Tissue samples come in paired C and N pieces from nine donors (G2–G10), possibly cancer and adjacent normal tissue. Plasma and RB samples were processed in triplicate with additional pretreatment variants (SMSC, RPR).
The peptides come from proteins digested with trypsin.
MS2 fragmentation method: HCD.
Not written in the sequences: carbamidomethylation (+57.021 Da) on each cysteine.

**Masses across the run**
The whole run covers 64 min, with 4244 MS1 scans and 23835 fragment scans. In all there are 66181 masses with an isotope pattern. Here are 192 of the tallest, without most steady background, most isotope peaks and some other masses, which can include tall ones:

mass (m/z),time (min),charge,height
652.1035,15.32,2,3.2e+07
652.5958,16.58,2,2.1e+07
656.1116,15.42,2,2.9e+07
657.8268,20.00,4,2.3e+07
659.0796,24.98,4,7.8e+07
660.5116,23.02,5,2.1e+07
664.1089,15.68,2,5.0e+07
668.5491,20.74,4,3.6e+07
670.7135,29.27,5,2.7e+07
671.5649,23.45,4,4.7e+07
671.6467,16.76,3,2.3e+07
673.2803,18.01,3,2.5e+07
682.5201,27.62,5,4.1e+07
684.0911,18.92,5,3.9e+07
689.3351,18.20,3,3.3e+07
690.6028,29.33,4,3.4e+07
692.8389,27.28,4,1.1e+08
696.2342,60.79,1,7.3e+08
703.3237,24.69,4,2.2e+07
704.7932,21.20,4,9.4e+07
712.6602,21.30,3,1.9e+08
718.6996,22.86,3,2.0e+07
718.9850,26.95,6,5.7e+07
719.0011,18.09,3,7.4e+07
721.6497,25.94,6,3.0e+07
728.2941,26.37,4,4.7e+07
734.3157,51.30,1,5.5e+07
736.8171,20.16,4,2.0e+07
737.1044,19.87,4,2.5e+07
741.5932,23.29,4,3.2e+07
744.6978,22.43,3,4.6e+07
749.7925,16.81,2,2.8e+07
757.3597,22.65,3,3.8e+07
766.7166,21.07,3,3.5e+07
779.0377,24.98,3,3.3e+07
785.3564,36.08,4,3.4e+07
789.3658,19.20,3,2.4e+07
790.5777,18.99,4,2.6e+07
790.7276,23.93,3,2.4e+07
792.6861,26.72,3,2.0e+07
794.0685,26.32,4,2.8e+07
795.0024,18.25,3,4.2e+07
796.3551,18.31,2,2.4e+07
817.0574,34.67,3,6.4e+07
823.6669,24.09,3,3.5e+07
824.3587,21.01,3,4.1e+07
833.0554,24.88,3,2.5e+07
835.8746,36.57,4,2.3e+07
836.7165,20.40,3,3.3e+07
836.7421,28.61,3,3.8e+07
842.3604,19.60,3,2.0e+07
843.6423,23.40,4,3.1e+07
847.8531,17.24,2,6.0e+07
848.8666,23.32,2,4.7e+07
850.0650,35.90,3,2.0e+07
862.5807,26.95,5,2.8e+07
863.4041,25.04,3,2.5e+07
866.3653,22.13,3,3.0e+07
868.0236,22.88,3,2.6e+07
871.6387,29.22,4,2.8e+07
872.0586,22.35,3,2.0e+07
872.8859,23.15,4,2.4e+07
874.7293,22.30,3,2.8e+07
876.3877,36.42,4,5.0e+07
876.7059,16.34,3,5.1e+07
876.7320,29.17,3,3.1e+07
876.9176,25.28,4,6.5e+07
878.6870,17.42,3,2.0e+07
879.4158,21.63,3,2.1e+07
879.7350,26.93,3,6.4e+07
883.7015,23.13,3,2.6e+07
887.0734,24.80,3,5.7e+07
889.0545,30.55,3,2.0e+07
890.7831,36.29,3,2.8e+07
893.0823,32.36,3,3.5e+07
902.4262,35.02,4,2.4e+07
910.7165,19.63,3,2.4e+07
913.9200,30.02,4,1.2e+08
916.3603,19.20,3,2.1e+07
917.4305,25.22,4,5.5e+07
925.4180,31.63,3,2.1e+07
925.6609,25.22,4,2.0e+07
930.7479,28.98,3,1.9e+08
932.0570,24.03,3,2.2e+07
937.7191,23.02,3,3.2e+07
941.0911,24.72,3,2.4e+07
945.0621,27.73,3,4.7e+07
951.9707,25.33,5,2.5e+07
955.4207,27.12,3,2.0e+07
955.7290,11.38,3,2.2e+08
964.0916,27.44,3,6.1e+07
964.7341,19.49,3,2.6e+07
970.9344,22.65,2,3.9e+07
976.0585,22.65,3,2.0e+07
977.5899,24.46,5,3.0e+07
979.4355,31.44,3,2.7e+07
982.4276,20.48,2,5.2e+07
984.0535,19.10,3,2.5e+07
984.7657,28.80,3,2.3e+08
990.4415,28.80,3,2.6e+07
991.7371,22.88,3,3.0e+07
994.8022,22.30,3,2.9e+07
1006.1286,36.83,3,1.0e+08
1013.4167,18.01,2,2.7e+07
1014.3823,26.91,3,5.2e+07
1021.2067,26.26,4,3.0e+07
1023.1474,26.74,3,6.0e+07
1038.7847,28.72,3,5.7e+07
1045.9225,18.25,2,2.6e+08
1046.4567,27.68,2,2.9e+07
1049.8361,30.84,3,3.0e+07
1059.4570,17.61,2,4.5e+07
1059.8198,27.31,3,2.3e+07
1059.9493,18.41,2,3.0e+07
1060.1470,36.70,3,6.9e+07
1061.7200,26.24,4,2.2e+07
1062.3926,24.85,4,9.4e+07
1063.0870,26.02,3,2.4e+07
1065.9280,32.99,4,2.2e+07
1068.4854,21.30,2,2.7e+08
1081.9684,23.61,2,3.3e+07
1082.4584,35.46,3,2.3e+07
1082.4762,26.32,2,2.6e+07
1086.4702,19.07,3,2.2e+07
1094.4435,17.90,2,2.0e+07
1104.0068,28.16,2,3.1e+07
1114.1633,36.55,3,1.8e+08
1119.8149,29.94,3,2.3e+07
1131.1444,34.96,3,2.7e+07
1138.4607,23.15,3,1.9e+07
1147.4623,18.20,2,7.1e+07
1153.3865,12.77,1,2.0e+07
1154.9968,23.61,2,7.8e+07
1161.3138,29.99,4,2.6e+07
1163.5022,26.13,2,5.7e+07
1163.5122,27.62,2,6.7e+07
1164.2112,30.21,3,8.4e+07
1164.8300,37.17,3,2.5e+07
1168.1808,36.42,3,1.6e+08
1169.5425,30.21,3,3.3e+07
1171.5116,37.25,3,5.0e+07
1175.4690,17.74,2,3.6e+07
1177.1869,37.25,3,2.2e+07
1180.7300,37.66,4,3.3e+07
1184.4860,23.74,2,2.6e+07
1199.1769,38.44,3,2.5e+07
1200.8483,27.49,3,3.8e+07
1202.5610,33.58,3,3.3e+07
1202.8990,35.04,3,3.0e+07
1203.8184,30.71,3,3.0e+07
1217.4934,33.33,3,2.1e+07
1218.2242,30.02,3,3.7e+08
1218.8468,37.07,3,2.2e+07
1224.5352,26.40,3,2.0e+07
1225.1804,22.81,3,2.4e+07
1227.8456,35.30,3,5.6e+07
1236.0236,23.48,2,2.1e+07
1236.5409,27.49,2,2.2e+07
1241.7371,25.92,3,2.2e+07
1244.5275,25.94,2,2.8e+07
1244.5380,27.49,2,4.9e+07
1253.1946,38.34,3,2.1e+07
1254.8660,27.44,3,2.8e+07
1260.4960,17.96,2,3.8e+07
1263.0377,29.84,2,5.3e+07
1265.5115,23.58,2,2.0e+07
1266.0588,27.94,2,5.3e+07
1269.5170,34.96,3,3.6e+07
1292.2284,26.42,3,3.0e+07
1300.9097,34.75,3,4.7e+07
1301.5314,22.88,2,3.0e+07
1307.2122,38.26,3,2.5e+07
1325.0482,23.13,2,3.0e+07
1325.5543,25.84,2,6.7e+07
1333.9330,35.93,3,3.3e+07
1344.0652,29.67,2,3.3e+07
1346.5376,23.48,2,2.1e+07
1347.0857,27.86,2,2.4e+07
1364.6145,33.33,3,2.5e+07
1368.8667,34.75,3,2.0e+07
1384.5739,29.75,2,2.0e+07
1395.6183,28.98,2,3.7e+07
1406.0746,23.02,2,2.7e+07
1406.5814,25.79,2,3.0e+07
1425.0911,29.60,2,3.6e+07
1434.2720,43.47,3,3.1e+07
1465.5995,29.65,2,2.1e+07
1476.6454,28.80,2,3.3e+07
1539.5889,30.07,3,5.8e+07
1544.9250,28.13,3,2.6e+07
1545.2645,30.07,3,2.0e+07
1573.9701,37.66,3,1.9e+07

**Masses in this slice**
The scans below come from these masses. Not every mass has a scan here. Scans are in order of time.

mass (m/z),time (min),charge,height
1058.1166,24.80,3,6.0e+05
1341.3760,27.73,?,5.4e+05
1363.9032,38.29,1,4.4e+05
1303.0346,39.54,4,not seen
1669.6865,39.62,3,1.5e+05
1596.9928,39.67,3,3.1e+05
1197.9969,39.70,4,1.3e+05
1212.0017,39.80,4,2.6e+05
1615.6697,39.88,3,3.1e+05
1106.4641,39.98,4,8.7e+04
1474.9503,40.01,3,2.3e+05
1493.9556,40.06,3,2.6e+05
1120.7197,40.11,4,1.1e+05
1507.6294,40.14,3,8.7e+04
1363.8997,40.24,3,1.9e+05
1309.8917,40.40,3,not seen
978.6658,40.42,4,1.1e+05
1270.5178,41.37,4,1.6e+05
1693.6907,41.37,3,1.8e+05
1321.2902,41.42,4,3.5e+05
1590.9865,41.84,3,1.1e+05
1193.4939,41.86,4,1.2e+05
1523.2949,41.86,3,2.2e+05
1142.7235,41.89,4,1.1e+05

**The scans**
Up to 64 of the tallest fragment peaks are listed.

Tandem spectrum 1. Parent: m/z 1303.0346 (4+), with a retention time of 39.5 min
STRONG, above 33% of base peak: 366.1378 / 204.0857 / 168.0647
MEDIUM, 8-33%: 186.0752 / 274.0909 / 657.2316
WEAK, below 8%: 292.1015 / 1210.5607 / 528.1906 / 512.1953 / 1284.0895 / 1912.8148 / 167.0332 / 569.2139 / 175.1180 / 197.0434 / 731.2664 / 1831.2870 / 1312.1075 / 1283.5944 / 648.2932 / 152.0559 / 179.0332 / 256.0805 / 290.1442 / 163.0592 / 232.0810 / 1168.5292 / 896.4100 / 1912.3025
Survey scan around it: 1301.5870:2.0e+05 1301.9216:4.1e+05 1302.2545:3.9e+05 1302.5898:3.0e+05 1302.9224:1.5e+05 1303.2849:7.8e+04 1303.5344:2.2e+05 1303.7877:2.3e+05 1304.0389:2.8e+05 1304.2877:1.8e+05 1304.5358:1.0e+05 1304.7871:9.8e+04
Proposed peptides: no confident match

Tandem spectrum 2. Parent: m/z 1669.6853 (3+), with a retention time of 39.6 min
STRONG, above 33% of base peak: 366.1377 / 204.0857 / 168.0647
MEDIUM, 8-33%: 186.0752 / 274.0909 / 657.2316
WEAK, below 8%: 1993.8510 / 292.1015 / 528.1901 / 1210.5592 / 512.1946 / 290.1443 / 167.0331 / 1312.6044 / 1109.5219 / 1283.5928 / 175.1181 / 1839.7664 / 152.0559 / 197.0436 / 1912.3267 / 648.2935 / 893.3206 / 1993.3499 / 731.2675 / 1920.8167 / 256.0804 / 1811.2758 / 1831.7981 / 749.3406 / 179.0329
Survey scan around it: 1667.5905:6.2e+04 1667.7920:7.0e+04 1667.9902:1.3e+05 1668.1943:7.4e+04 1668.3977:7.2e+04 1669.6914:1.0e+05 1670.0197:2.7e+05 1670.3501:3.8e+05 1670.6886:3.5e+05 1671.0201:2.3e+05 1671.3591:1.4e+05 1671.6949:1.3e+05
Proposed peptides: no confident match

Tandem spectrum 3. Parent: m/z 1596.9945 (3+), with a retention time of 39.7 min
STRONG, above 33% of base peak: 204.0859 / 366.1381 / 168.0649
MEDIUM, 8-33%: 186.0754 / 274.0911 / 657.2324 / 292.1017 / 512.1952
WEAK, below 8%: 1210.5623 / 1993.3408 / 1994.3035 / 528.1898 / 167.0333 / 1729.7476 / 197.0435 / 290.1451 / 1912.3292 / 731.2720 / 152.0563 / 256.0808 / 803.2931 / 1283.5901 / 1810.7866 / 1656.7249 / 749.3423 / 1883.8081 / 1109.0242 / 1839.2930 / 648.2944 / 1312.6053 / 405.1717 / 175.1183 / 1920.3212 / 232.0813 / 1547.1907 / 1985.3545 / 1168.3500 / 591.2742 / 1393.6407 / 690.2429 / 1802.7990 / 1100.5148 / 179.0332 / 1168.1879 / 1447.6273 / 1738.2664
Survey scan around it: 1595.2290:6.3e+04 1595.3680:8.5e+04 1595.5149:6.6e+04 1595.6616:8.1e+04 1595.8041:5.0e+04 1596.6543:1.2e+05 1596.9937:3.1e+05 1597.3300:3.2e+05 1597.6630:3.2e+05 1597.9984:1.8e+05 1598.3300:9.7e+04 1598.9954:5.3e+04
Proposed peptides: {"SLGSGGSVSQLFSNFTGSVDDR with an N-glycan of about 2571 Da, composition not settled, taking the precursor as the M+1 isotope peak": "90%"}
Interpreted peaks:
168.0649  HexNAc-2H2O
175.1183  y1
186.0754  HexNAc-H2O
204.0859  HexNAc
274.0911  NeuAc-H2O
290.1451  y2
292.1017  NeuAc
366.1381  HexHexNAc
405.1717  y3
512.1952  HexHexNAcFuc
528.1898  Hex2HexNAc
591.2742  y5
648.2944  y6
657.2324  HexHexNAcNeuAc
749.3423  y7
1109.0242  Y0²⁺
1210.5623  Y1²⁺
1283.5901  Y1+Fuc²⁺

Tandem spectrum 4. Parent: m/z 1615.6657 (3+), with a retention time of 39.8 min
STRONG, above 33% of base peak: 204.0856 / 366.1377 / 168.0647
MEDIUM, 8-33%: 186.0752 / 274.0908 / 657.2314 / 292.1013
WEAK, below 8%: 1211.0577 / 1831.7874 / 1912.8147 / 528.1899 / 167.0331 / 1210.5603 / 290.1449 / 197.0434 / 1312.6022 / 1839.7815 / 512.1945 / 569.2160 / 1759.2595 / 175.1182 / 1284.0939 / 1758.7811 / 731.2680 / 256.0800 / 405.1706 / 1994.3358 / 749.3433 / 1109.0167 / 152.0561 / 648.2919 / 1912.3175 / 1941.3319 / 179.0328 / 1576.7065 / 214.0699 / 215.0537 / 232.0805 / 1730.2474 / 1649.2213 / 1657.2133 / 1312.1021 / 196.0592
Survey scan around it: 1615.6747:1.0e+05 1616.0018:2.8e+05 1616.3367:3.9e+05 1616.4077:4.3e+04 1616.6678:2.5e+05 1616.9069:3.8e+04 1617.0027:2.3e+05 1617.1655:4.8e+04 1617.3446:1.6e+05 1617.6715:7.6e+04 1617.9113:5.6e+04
Proposed peptides: {"SLGSGGSVSQLFSN[Glycan:HexNAc6Hex6Fuc1NeuAc1]FTGSVDDR": "90%"}
Interpreted peaks:
168.0647  HexNAc-2H2O
175.1182  y1
186.0752  HexNAc-H2O
204.0856  HexNAc
274.0908  NeuAc-H2O
290.1449  y2
292.1013  NeuAc
366.1377  HexHexNAc
405.1706  y3
512.1945  HexHexNAcFuc
528.1899  Hex2HexNAc
648.2919  y6
657.2314  HexHexNAcNeuAc
749.3433  y7
1109.0167  Y0²⁺
1210.5603  Y1²⁺
1211.0577  Y1²⁺+i
1312.1021  Y2²⁺
1312.6022  Y2²⁺+i

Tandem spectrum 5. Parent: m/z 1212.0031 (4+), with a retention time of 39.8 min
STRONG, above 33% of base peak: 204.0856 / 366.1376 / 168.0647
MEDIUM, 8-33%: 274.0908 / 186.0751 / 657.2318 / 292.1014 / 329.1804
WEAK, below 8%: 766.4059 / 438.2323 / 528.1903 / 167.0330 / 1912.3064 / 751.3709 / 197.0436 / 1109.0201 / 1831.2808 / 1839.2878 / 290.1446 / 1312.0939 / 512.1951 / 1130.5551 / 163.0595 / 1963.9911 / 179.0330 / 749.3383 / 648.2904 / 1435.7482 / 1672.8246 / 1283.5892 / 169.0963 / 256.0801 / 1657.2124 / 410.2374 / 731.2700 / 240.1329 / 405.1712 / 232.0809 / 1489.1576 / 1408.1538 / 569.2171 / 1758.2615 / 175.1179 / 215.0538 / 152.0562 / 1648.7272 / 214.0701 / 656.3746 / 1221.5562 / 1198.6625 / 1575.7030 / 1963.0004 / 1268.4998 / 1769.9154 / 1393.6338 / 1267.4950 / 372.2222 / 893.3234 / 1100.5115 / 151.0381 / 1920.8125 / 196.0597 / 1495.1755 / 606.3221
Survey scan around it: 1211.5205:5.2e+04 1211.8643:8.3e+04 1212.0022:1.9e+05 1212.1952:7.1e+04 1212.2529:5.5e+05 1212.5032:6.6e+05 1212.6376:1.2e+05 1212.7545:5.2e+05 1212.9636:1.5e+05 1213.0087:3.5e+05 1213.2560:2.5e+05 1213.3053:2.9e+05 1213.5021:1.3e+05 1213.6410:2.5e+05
Proposed peptides: {"SLGSGGSVSQLFSN[Glycan:HexNAc6Hex6Fuc1NeuAc1]FTGSVDDR": "90%"}
Interpreted peaks:
168.0647  HexNAc-2H2O
175.1179  y1
186.0751  HexNAc-H2O
204.0856  HexNAc
240.1329  b3-H2O
274.0908  NeuAc-H2O
290.1446  y2
292.1014  NeuAc
329.1804  int SQL
366.1376  HexHexNAc
405.1712  y3
512.1951  HexHexNAcFuc
528.1903  Hex2HexNAc
648.2904  y6
657.2318  HexHexNAcNeuAc
749.3383  y7
1109.0201  Y0²⁺
1283.5892  Y1+Fuc²⁺
1312.0939  Y2²⁺

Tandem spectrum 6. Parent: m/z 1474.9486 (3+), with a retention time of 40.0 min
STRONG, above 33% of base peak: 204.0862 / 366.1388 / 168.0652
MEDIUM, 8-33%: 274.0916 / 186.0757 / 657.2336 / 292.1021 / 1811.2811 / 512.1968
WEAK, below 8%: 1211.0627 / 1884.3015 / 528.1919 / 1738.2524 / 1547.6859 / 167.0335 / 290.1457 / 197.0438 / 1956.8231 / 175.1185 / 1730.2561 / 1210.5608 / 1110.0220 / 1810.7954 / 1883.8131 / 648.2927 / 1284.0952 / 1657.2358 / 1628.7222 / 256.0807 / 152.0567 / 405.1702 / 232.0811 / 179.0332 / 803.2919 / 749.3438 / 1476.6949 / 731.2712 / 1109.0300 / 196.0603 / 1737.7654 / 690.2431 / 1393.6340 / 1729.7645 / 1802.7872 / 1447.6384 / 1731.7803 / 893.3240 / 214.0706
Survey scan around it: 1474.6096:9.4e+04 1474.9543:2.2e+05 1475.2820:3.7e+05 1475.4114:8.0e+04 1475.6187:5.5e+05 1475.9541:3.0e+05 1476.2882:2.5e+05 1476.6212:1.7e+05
Proposed peptides: {"SLGSGGSVSQLFSNFTGSVDDR plus an N-glycan near 2206 Da; its composition is open": "90%"}
Interpreted peaks:
168.0652  HexNAc-2H2O
175.1185  y1
186.0757  HexNAc-H2O
204.0862  HexNAc
274.0916  NeuAc-H2O
290.1457  y2
292.1021  NeuAc
366.1388  HexHexNAc
405.1702  y3
512.1968  HexHexNAcFuc
528.1919  Hex2HexNAc
648.2927  y6
657.2336  HexHexNAcNeuAc
749.3438  y7
1109.0300  Y0²⁺
1210.5608  Y1²⁺
1211.0627  Y1²⁺+i

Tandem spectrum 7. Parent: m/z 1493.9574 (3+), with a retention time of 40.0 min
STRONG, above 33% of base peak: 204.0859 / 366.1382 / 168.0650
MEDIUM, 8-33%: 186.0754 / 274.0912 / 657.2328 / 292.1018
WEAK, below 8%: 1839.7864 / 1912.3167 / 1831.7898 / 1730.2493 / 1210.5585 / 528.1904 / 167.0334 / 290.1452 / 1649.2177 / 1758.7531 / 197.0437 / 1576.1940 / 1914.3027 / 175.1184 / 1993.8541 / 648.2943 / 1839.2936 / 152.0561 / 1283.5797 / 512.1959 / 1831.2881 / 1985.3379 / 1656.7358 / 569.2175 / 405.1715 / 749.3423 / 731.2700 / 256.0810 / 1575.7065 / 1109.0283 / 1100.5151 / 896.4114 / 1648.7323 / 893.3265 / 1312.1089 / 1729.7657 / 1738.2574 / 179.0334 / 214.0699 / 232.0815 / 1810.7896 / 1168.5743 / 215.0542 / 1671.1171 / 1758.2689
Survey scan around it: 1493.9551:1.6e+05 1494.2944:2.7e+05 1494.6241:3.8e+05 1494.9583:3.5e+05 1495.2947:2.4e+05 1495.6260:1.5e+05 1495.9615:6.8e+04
Proposed peptides: {"SLGSGGSVSQLFSN[Glycan:HexNAc5Hex5Fuc1NeuAc1]FTGSVDDR": "90%"}
Interpreted peaks:
168.0650  HexNAc-2H2O
175.1184  y1
186.0754  HexNAc-H2O
204.0859  HexNAc
274.0912  NeuAc-H2O
290.1452  y2
292.1018  NeuAc
366.1382  HexHexNAc
405.1715  y3
512.1959  HexHexNAcFuc
528.1904  Hex2HexNAc
648.2943  y6
657.2328  HexHexNAcNeuAc
749.3423  y7
896.4114  y8
1109.0283  Y0²⁺
1210.5585  Y1²⁺
1283.5797  Y1+Fuc²⁺
1312.1089  Y2²⁺

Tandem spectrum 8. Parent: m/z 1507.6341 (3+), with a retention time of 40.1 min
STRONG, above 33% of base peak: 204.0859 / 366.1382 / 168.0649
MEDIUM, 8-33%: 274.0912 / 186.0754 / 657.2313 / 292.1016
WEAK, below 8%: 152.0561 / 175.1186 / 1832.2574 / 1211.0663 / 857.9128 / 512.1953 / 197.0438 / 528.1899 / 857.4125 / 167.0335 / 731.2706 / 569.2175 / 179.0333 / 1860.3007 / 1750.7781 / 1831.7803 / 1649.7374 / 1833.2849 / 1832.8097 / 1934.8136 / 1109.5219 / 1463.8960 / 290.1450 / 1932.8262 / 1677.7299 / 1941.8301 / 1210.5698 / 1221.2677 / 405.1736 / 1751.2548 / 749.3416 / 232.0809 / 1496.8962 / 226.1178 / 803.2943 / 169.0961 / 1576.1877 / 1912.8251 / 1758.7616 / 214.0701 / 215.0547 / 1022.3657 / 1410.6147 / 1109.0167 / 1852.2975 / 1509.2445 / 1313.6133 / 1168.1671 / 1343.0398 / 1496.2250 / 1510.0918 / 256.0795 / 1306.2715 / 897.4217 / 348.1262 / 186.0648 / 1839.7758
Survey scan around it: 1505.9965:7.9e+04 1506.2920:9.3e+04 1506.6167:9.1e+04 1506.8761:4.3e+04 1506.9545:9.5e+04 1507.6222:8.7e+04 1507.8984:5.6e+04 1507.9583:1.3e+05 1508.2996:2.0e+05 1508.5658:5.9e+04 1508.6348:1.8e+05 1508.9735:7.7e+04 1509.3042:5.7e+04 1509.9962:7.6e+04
Proposed peptides: unknown

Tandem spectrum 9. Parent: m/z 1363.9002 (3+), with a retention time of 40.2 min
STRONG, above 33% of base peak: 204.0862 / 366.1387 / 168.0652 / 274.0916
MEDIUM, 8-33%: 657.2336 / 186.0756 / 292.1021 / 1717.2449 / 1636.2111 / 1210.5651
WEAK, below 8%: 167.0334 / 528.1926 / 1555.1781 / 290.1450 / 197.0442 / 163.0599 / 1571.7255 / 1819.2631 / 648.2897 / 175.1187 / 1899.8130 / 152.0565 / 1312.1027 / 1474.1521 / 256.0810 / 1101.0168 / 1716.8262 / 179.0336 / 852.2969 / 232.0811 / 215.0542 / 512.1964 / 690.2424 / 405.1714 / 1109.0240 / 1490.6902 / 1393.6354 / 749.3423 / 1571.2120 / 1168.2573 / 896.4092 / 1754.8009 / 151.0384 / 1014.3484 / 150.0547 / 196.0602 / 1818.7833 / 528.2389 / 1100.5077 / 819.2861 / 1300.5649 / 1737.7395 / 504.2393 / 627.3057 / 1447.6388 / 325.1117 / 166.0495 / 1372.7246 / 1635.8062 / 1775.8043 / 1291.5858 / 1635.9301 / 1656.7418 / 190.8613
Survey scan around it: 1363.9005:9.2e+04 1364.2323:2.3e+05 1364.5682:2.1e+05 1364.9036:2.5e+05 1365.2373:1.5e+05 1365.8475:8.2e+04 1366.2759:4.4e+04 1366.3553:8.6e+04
Proposed peptides: {"SLGSGGSVSQLFSNFTGSVDDR with an N-glycan of about 1873 Da, composition not settled": "90%"}
Interpreted peaks:
168.0652  HexNAc-2H2O
175.1187  y1
186.0756  HexNAc-H2O
204.0862  HexNAc
274.0916  NeuAc-H2O
290.1450  y2
292.1021  NeuAc
366.1387  HexHexNAc
405.1714  y3
504.2393  y4
528.1926  Hex2HexNAc
528.2389  b7-H2O
627.3057  b8-H2O
648.2897  y6
657.2336  HexHexNAcNeuAc
749.3423  y7
896.4092  y8
1109.0240  Y0²⁺
1210.5651  Y1²⁺
1312.1027  Y2²⁺
1474.1521  Y4²⁺
1555.1781  Y5²⁺

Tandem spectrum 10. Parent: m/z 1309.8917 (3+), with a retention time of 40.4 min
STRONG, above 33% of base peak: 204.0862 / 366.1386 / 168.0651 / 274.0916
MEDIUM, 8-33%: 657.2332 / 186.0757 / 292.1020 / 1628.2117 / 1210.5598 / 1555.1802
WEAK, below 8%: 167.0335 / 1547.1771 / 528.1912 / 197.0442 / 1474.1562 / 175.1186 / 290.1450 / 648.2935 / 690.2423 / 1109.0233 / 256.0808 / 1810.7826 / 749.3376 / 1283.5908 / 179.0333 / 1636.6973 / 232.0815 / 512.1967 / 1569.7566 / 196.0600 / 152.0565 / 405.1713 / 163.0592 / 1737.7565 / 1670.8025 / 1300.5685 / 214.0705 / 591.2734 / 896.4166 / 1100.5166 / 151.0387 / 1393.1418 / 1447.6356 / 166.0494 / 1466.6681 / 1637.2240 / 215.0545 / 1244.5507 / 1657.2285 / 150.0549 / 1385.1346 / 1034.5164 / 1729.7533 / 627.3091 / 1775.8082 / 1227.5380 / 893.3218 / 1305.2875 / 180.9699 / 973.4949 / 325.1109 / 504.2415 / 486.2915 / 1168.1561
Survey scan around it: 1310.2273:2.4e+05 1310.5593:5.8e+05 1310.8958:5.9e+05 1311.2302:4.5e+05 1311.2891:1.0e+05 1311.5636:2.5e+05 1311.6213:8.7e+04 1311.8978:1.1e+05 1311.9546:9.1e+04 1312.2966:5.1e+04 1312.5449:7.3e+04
Proposed peptides: {"SLGSGGSVSQLFSNFTGSVDDR carrying about 1711 Da of N-glycan of unsettled composition": "90%"}
Interpreted peaks:
168.0651  HexNAc-2H2O
175.1186  y1
186.0757  HexNAc-H2O
204.0862  HexNAc
274.0916  NeuAc-H2O
290.1450  y2
292.1020  NeuAc
366.1386  HexHexNAc
405.1713  y3
504.2415  y4
528.1912  Hex2HexNAc
591.2734  y5
627.3091  b8-H2O
648.2935  y6
657.2332  HexHexNAcNeuAc
749.3376  y7
896.4166  y8
973.4949  b11
1109.0233  Y0²⁺
1210.5598  Y1²⁺
1227.5380  y11-NH3
1244.5507  y11
1393.1418  Y3²⁺
1474.1562  Y4²⁺
1555.1802  Y5²⁺
1569.7566  b16

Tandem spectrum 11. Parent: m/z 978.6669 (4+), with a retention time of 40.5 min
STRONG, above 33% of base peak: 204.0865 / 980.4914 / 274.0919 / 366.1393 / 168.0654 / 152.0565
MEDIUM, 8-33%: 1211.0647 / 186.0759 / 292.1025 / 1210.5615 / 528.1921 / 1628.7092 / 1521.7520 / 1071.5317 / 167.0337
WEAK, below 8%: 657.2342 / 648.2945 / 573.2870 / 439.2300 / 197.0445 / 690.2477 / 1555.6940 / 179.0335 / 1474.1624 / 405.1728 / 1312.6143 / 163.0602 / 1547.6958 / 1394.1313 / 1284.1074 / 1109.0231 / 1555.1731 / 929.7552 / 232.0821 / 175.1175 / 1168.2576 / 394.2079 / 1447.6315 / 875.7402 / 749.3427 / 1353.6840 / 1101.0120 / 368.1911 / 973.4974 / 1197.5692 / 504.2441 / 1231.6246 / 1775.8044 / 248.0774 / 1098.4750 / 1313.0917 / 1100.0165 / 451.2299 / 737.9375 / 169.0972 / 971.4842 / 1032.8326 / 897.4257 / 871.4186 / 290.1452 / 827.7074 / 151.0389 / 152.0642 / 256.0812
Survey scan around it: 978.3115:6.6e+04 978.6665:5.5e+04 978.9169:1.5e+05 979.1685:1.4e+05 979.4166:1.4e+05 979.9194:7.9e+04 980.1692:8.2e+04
Proposed peptides: {"SLGSGGSVSQLFSNFTGSVDDR, glycosylated (about 1695 Da of glycan, composition uncertain)": "90%"}
Interpreted peaks:
168.0654  HexNAc-2H2O
175.1175  y1
186.0759  HexNAc-H2O
204.0865  HexNAc
274.0919  NeuAc-H2O
290.1452  y2
292.1025  NeuAc
366.1393  HexHexNAc
405.1728  y3
504.2441  y4
528.1921  Hex2HexNAc
648.2945  y6
657.2342  HexHexNAcNeuAc
749.3427  y7
871.4186  y16-NH3²⁺
973.4974  b11
1109.0231  Y0²⁺
1210.5615  Y1²⁺
1211.0647  Y1²⁺+i
1474.1624  Y4²⁺
1555.1731  Y5²⁺
1555.6940  y14-NH3

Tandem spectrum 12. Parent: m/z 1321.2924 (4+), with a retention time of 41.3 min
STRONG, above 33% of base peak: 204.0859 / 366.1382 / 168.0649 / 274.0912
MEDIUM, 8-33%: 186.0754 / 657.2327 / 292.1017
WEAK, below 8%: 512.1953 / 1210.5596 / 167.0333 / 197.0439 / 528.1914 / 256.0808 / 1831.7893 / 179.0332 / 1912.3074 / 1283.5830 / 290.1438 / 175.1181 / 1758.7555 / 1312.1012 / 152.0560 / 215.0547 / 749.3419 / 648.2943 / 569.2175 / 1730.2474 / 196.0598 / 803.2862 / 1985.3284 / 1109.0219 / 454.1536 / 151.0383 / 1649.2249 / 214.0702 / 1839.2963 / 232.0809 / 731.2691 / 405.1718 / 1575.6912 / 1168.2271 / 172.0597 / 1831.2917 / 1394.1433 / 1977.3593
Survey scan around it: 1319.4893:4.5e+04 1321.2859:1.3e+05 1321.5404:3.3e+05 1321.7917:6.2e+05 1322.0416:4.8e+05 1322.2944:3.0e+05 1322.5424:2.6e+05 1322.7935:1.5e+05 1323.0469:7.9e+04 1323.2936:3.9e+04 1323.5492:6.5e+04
Proposed peptides: {"SLGSGGSVSQLFSNFTGSVDDR plus an N-glycan near 3065 Da; its composition is open": "90%"}
Interpreted peaks:
168.0649  HexNAc-2H2O
175.1181  y1
186.0754  HexNAc-H2O
204.0859  HexNAc
274.0912  NeuAc-H2O
290.1438  y2
292.1017  NeuAc
366.1382  HexHexNAc
405.1718  y3
512.1953  HexHexNAcFuc
528.1914  Hex2HexNAc
648.2943  y6
657.2327  HexHexNAcNeuAc
749.3419  y7
1109.0219  Y0²⁺
1210.5596  Y1²⁺
1283.5830  Y1+Fuc²⁺
1312.1012  Y2²⁺

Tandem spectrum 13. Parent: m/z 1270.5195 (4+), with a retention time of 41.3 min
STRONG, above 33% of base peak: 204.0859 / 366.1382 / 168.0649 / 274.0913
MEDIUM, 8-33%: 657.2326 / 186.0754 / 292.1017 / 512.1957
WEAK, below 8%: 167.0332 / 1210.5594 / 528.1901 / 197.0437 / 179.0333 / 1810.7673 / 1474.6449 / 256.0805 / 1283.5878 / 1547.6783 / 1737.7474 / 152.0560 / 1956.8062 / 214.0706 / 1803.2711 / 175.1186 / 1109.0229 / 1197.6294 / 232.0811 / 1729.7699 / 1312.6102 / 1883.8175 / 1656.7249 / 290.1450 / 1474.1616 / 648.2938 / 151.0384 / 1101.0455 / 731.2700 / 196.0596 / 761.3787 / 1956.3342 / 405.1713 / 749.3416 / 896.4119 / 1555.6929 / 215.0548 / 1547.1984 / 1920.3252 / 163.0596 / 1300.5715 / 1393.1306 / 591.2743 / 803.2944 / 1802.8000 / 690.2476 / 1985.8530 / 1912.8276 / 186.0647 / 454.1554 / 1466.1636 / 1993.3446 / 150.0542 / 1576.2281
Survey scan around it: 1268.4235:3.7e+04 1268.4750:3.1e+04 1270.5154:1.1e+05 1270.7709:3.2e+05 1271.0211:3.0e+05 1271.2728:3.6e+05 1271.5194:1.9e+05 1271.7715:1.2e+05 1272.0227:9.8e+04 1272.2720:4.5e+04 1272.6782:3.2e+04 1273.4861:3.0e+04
Proposed peptides: {"SLGSGGSVSQLFSNFTGSVDDR carrying about 2862 Da of N-glycan of unsettled composition": "90%"}
Interpreted peaks:
168.0649  HexNAc-2H2O
175.1186  y1
186.0754  HexNAc-H2O
204.0859  HexNAc
274.0913  NeuAc-H2O
290.1450  y2
292.1017  NeuAc
366.1382  HexHexNAc
405.1713  y3
512.1957  HexHexNAcFuc
528.1901  Hex2HexNAc
591.2743  y5
648.2938  y6
657.2326  HexHexNAcNeuAc
749.3416  y7
896.4119  y8
1109.0229  Y0²⁺
1210.5594  Y1²⁺
1283.5878  Y1+Fuc²⁺
1393.1306  Y3²⁺
1474.1616  Y4²⁺
1555.6929  y14-NH3

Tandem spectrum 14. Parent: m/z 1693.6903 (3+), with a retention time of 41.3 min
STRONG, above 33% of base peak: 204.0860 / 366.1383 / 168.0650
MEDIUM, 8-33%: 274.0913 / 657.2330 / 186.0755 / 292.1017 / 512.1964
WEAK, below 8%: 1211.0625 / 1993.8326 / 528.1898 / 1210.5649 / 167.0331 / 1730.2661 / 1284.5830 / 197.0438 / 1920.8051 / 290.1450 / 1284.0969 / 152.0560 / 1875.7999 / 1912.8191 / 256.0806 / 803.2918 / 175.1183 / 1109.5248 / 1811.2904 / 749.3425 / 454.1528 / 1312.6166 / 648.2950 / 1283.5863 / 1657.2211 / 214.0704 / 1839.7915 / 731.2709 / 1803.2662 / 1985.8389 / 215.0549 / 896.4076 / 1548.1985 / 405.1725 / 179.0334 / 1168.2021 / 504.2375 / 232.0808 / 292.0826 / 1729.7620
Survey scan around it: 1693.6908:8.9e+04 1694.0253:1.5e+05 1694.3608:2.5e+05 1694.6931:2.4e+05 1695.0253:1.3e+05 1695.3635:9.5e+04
Proposed peptides: {"SLGSGGSVSQLFSNFTGSVDDR carrying about 2862 Da of N-glycan of unsettled composition": "90%"}
Interpreted peaks:
168.0650  HexNAc-2H2O
175.1183  y1
186.0755  HexNAc-H2O
204.0860  HexNAc
274.0913  NeuAc-H2O
290.1450  y2
292.1017  NeuAc
366.1383  HexHexNAc
405.1725  y3
504.2375  y4
512.1964  HexHexNAcFuc
528.1898  Hex2HexNAc
648.2950  y6
657.2330  HexHexNAcNeuAc
749.3425  y7
896.4076  y8
1210.5649  Y1²⁺
1211.0625  Y1²⁺+i
1283.5863  Y1+Fuc²⁺
1284.0969  Y1+Fuc²⁺+i

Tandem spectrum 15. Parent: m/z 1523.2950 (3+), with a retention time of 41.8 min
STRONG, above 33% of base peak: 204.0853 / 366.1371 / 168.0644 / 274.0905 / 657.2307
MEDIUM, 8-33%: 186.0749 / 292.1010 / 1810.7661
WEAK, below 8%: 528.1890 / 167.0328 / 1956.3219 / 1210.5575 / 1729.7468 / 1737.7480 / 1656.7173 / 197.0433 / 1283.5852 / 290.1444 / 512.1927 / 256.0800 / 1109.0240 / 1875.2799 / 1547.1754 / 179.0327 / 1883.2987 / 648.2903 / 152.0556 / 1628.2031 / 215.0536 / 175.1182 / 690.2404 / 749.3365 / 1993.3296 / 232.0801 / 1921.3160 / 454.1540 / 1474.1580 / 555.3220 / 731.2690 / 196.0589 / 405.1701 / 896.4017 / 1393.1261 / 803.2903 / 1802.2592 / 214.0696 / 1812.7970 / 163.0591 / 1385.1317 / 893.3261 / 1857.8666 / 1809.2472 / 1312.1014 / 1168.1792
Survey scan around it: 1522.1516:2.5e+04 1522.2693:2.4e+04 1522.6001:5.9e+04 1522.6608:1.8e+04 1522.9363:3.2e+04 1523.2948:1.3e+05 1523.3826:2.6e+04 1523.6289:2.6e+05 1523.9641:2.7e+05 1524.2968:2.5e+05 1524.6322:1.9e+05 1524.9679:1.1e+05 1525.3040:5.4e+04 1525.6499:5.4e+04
Proposed peptides: {"SLGSGGSVSQLFSN[Glycan:HexNAc4Hex5Fuc1NeuAc2]FTGSVDDR": "90%"}
Interpreted peaks:
168.0644  HexNAc-2H2O
175.1182  y1
186.0749  HexNAc-H2O
204.0853  HexNAc
274.0905  NeuAc-H2O
290.1444  y2
292.1010  NeuAc
366.1371  HexHexNAc
405.1701  y3
512.1927  HexHexNAcFuc
528.1890  Hex2HexNAc
648.2903  y6
657.2307  HexHexNAcNeuAc
749.3365  y7
896.4017  y8
1109.0240  Y0²⁺
1210.5575  Y1²⁺
1283.5852  Y1+Fuc²⁺
1312.1014  Y2²⁺
1385.1317  Y2+Fuc²⁺
1393.1261  Y3²⁺
1474.1580  Y4²⁺

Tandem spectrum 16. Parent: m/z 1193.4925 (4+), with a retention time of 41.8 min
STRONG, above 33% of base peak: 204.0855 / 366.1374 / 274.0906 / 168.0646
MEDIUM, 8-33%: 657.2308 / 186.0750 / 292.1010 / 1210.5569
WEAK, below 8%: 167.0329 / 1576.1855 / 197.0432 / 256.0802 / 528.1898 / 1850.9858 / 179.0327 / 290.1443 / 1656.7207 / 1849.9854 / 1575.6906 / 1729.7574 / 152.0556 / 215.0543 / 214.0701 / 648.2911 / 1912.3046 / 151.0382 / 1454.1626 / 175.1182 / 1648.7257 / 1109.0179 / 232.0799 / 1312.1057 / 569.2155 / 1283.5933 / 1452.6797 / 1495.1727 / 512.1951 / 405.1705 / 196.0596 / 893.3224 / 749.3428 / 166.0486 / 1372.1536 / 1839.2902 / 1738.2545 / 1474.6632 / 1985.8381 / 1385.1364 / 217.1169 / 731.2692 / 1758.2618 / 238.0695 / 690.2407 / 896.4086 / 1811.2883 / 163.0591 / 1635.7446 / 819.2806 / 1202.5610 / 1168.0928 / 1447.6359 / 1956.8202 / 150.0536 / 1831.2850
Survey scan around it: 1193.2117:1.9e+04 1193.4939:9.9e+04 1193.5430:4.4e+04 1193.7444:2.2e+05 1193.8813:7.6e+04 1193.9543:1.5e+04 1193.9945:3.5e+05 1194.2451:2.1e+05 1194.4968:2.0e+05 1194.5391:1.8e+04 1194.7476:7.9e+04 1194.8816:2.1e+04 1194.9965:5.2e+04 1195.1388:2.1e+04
Proposed peptides: {"SLGSGGSVSQLFSN[Glycan:HexNAc5Hex5Fuc1NeuAc2]FTGSVDDR": "90%"}
Interpreted peaks:
168.0646  HexNAc-2H2O
175.1182  y1
186.0750  HexNAc-H2O
204.0855  HexNAc
274.0906  NeuAc-H2O
290.1443  y2
292.1010  NeuAc
366.1374  HexHexNAc
405.1705  y3
512.1951  HexHexNAcFuc
528.1898  Hex2HexNAc
648.2911  y6
657.2308  HexHexNAcNeuAc
749.3428  y7
896.4086  y8
1109.0179  Y0²⁺
1210.5569  Y1²⁺
1283.5933  Y1+Fuc²⁺
1312.1057  Y2²⁺
1385.1364  Y2+Fuc²⁺

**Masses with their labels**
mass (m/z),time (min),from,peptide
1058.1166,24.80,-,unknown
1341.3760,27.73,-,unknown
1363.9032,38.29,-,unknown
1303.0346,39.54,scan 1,unknown
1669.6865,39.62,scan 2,unknown
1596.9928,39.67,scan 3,"SLGSGGSVSQLFSNFTGSVDDR carrying about 2571 Da of N-glycan of unsettled composition, taking the precursor as the M+1 isotope peak"
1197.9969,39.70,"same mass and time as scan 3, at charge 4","SLGSGGSVSQLFSNFTGSVDDR carrying about 2571 Da of N-glycan of unsettled composition, taking the precursor as the M+1 isotope peak"
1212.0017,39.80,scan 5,SLGSGGSVSQLFSN[Glycan:HexNAc6Hex6Fuc1NeuAc1]FTGSVDDR
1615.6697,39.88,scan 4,SLGSGGSVSQLFSN[Glycan:HexNAc6Hex6Fuc1NeuAc1]FTGSVDDR
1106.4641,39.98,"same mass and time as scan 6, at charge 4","SLGSGGSVSQLFSNFTGSVDDR with an N-glycan of about 2206 Da, composition not settled"
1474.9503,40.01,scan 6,SLGSGGSVSQLFSNFTGSVDDR plus an N-glycan near 2206 Da; its composition is open
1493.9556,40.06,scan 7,SLGSGGSVSQLFSN[Glycan:HexNAc5Hex5Fuc1NeuAc1]FTGSVDDR
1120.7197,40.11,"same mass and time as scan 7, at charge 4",SLGSGGSVSQLFSN[Glycan:HexNAc5Hex5Fuc1NeuAc1]FTGSVDDR
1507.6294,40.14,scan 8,unknown
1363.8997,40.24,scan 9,SLGSGGSVSQLFSNFTGSVDDR carrying about 1873 Da of N-glycan of unsettled composition
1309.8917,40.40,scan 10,SLGSGGSVSQLFSNFTGSVDDR carrying about 1711 Da of N-glycan of unsettled composition
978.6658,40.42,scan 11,"SLGSGGSVSQLFSNFTGSVDDR with an N-glycan of about 1695 Da, composition not settled"
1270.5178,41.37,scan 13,SLGSGGSVSQLFSNFTGSVDDR carrying about 2862 Da of N-glycan of unsettled composition
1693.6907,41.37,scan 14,"SLGSGGSVSQLFSNFTGSVDDR, glycosylated (about 2862 Da of glycan, composition uncertain)"
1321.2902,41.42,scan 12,SLGSGGSVSQLFSNFTGSVDDR plus an N-glycan near 3065 Da; its composition is open
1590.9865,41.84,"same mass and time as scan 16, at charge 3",SLGSGGSVSQLFSN[Glycan:HexNAc5Hex5Fuc1NeuAc2]FTGSVDDR
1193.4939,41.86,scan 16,SLGSGGSVSQLFSN[Glycan:HexNAc5Hex5Fuc1NeuAc2]FTGSVDDR
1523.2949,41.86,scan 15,SLGSGGSVSQLFSN[Glycan:HexNAc4Hex5Fuc1NeuAc2]FTGSVDDR
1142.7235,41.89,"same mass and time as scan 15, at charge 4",SLGSGGSVSQLFSN[Glycan:HexNAc4Hex5Fuc1NeuAc2]FTGSVDDR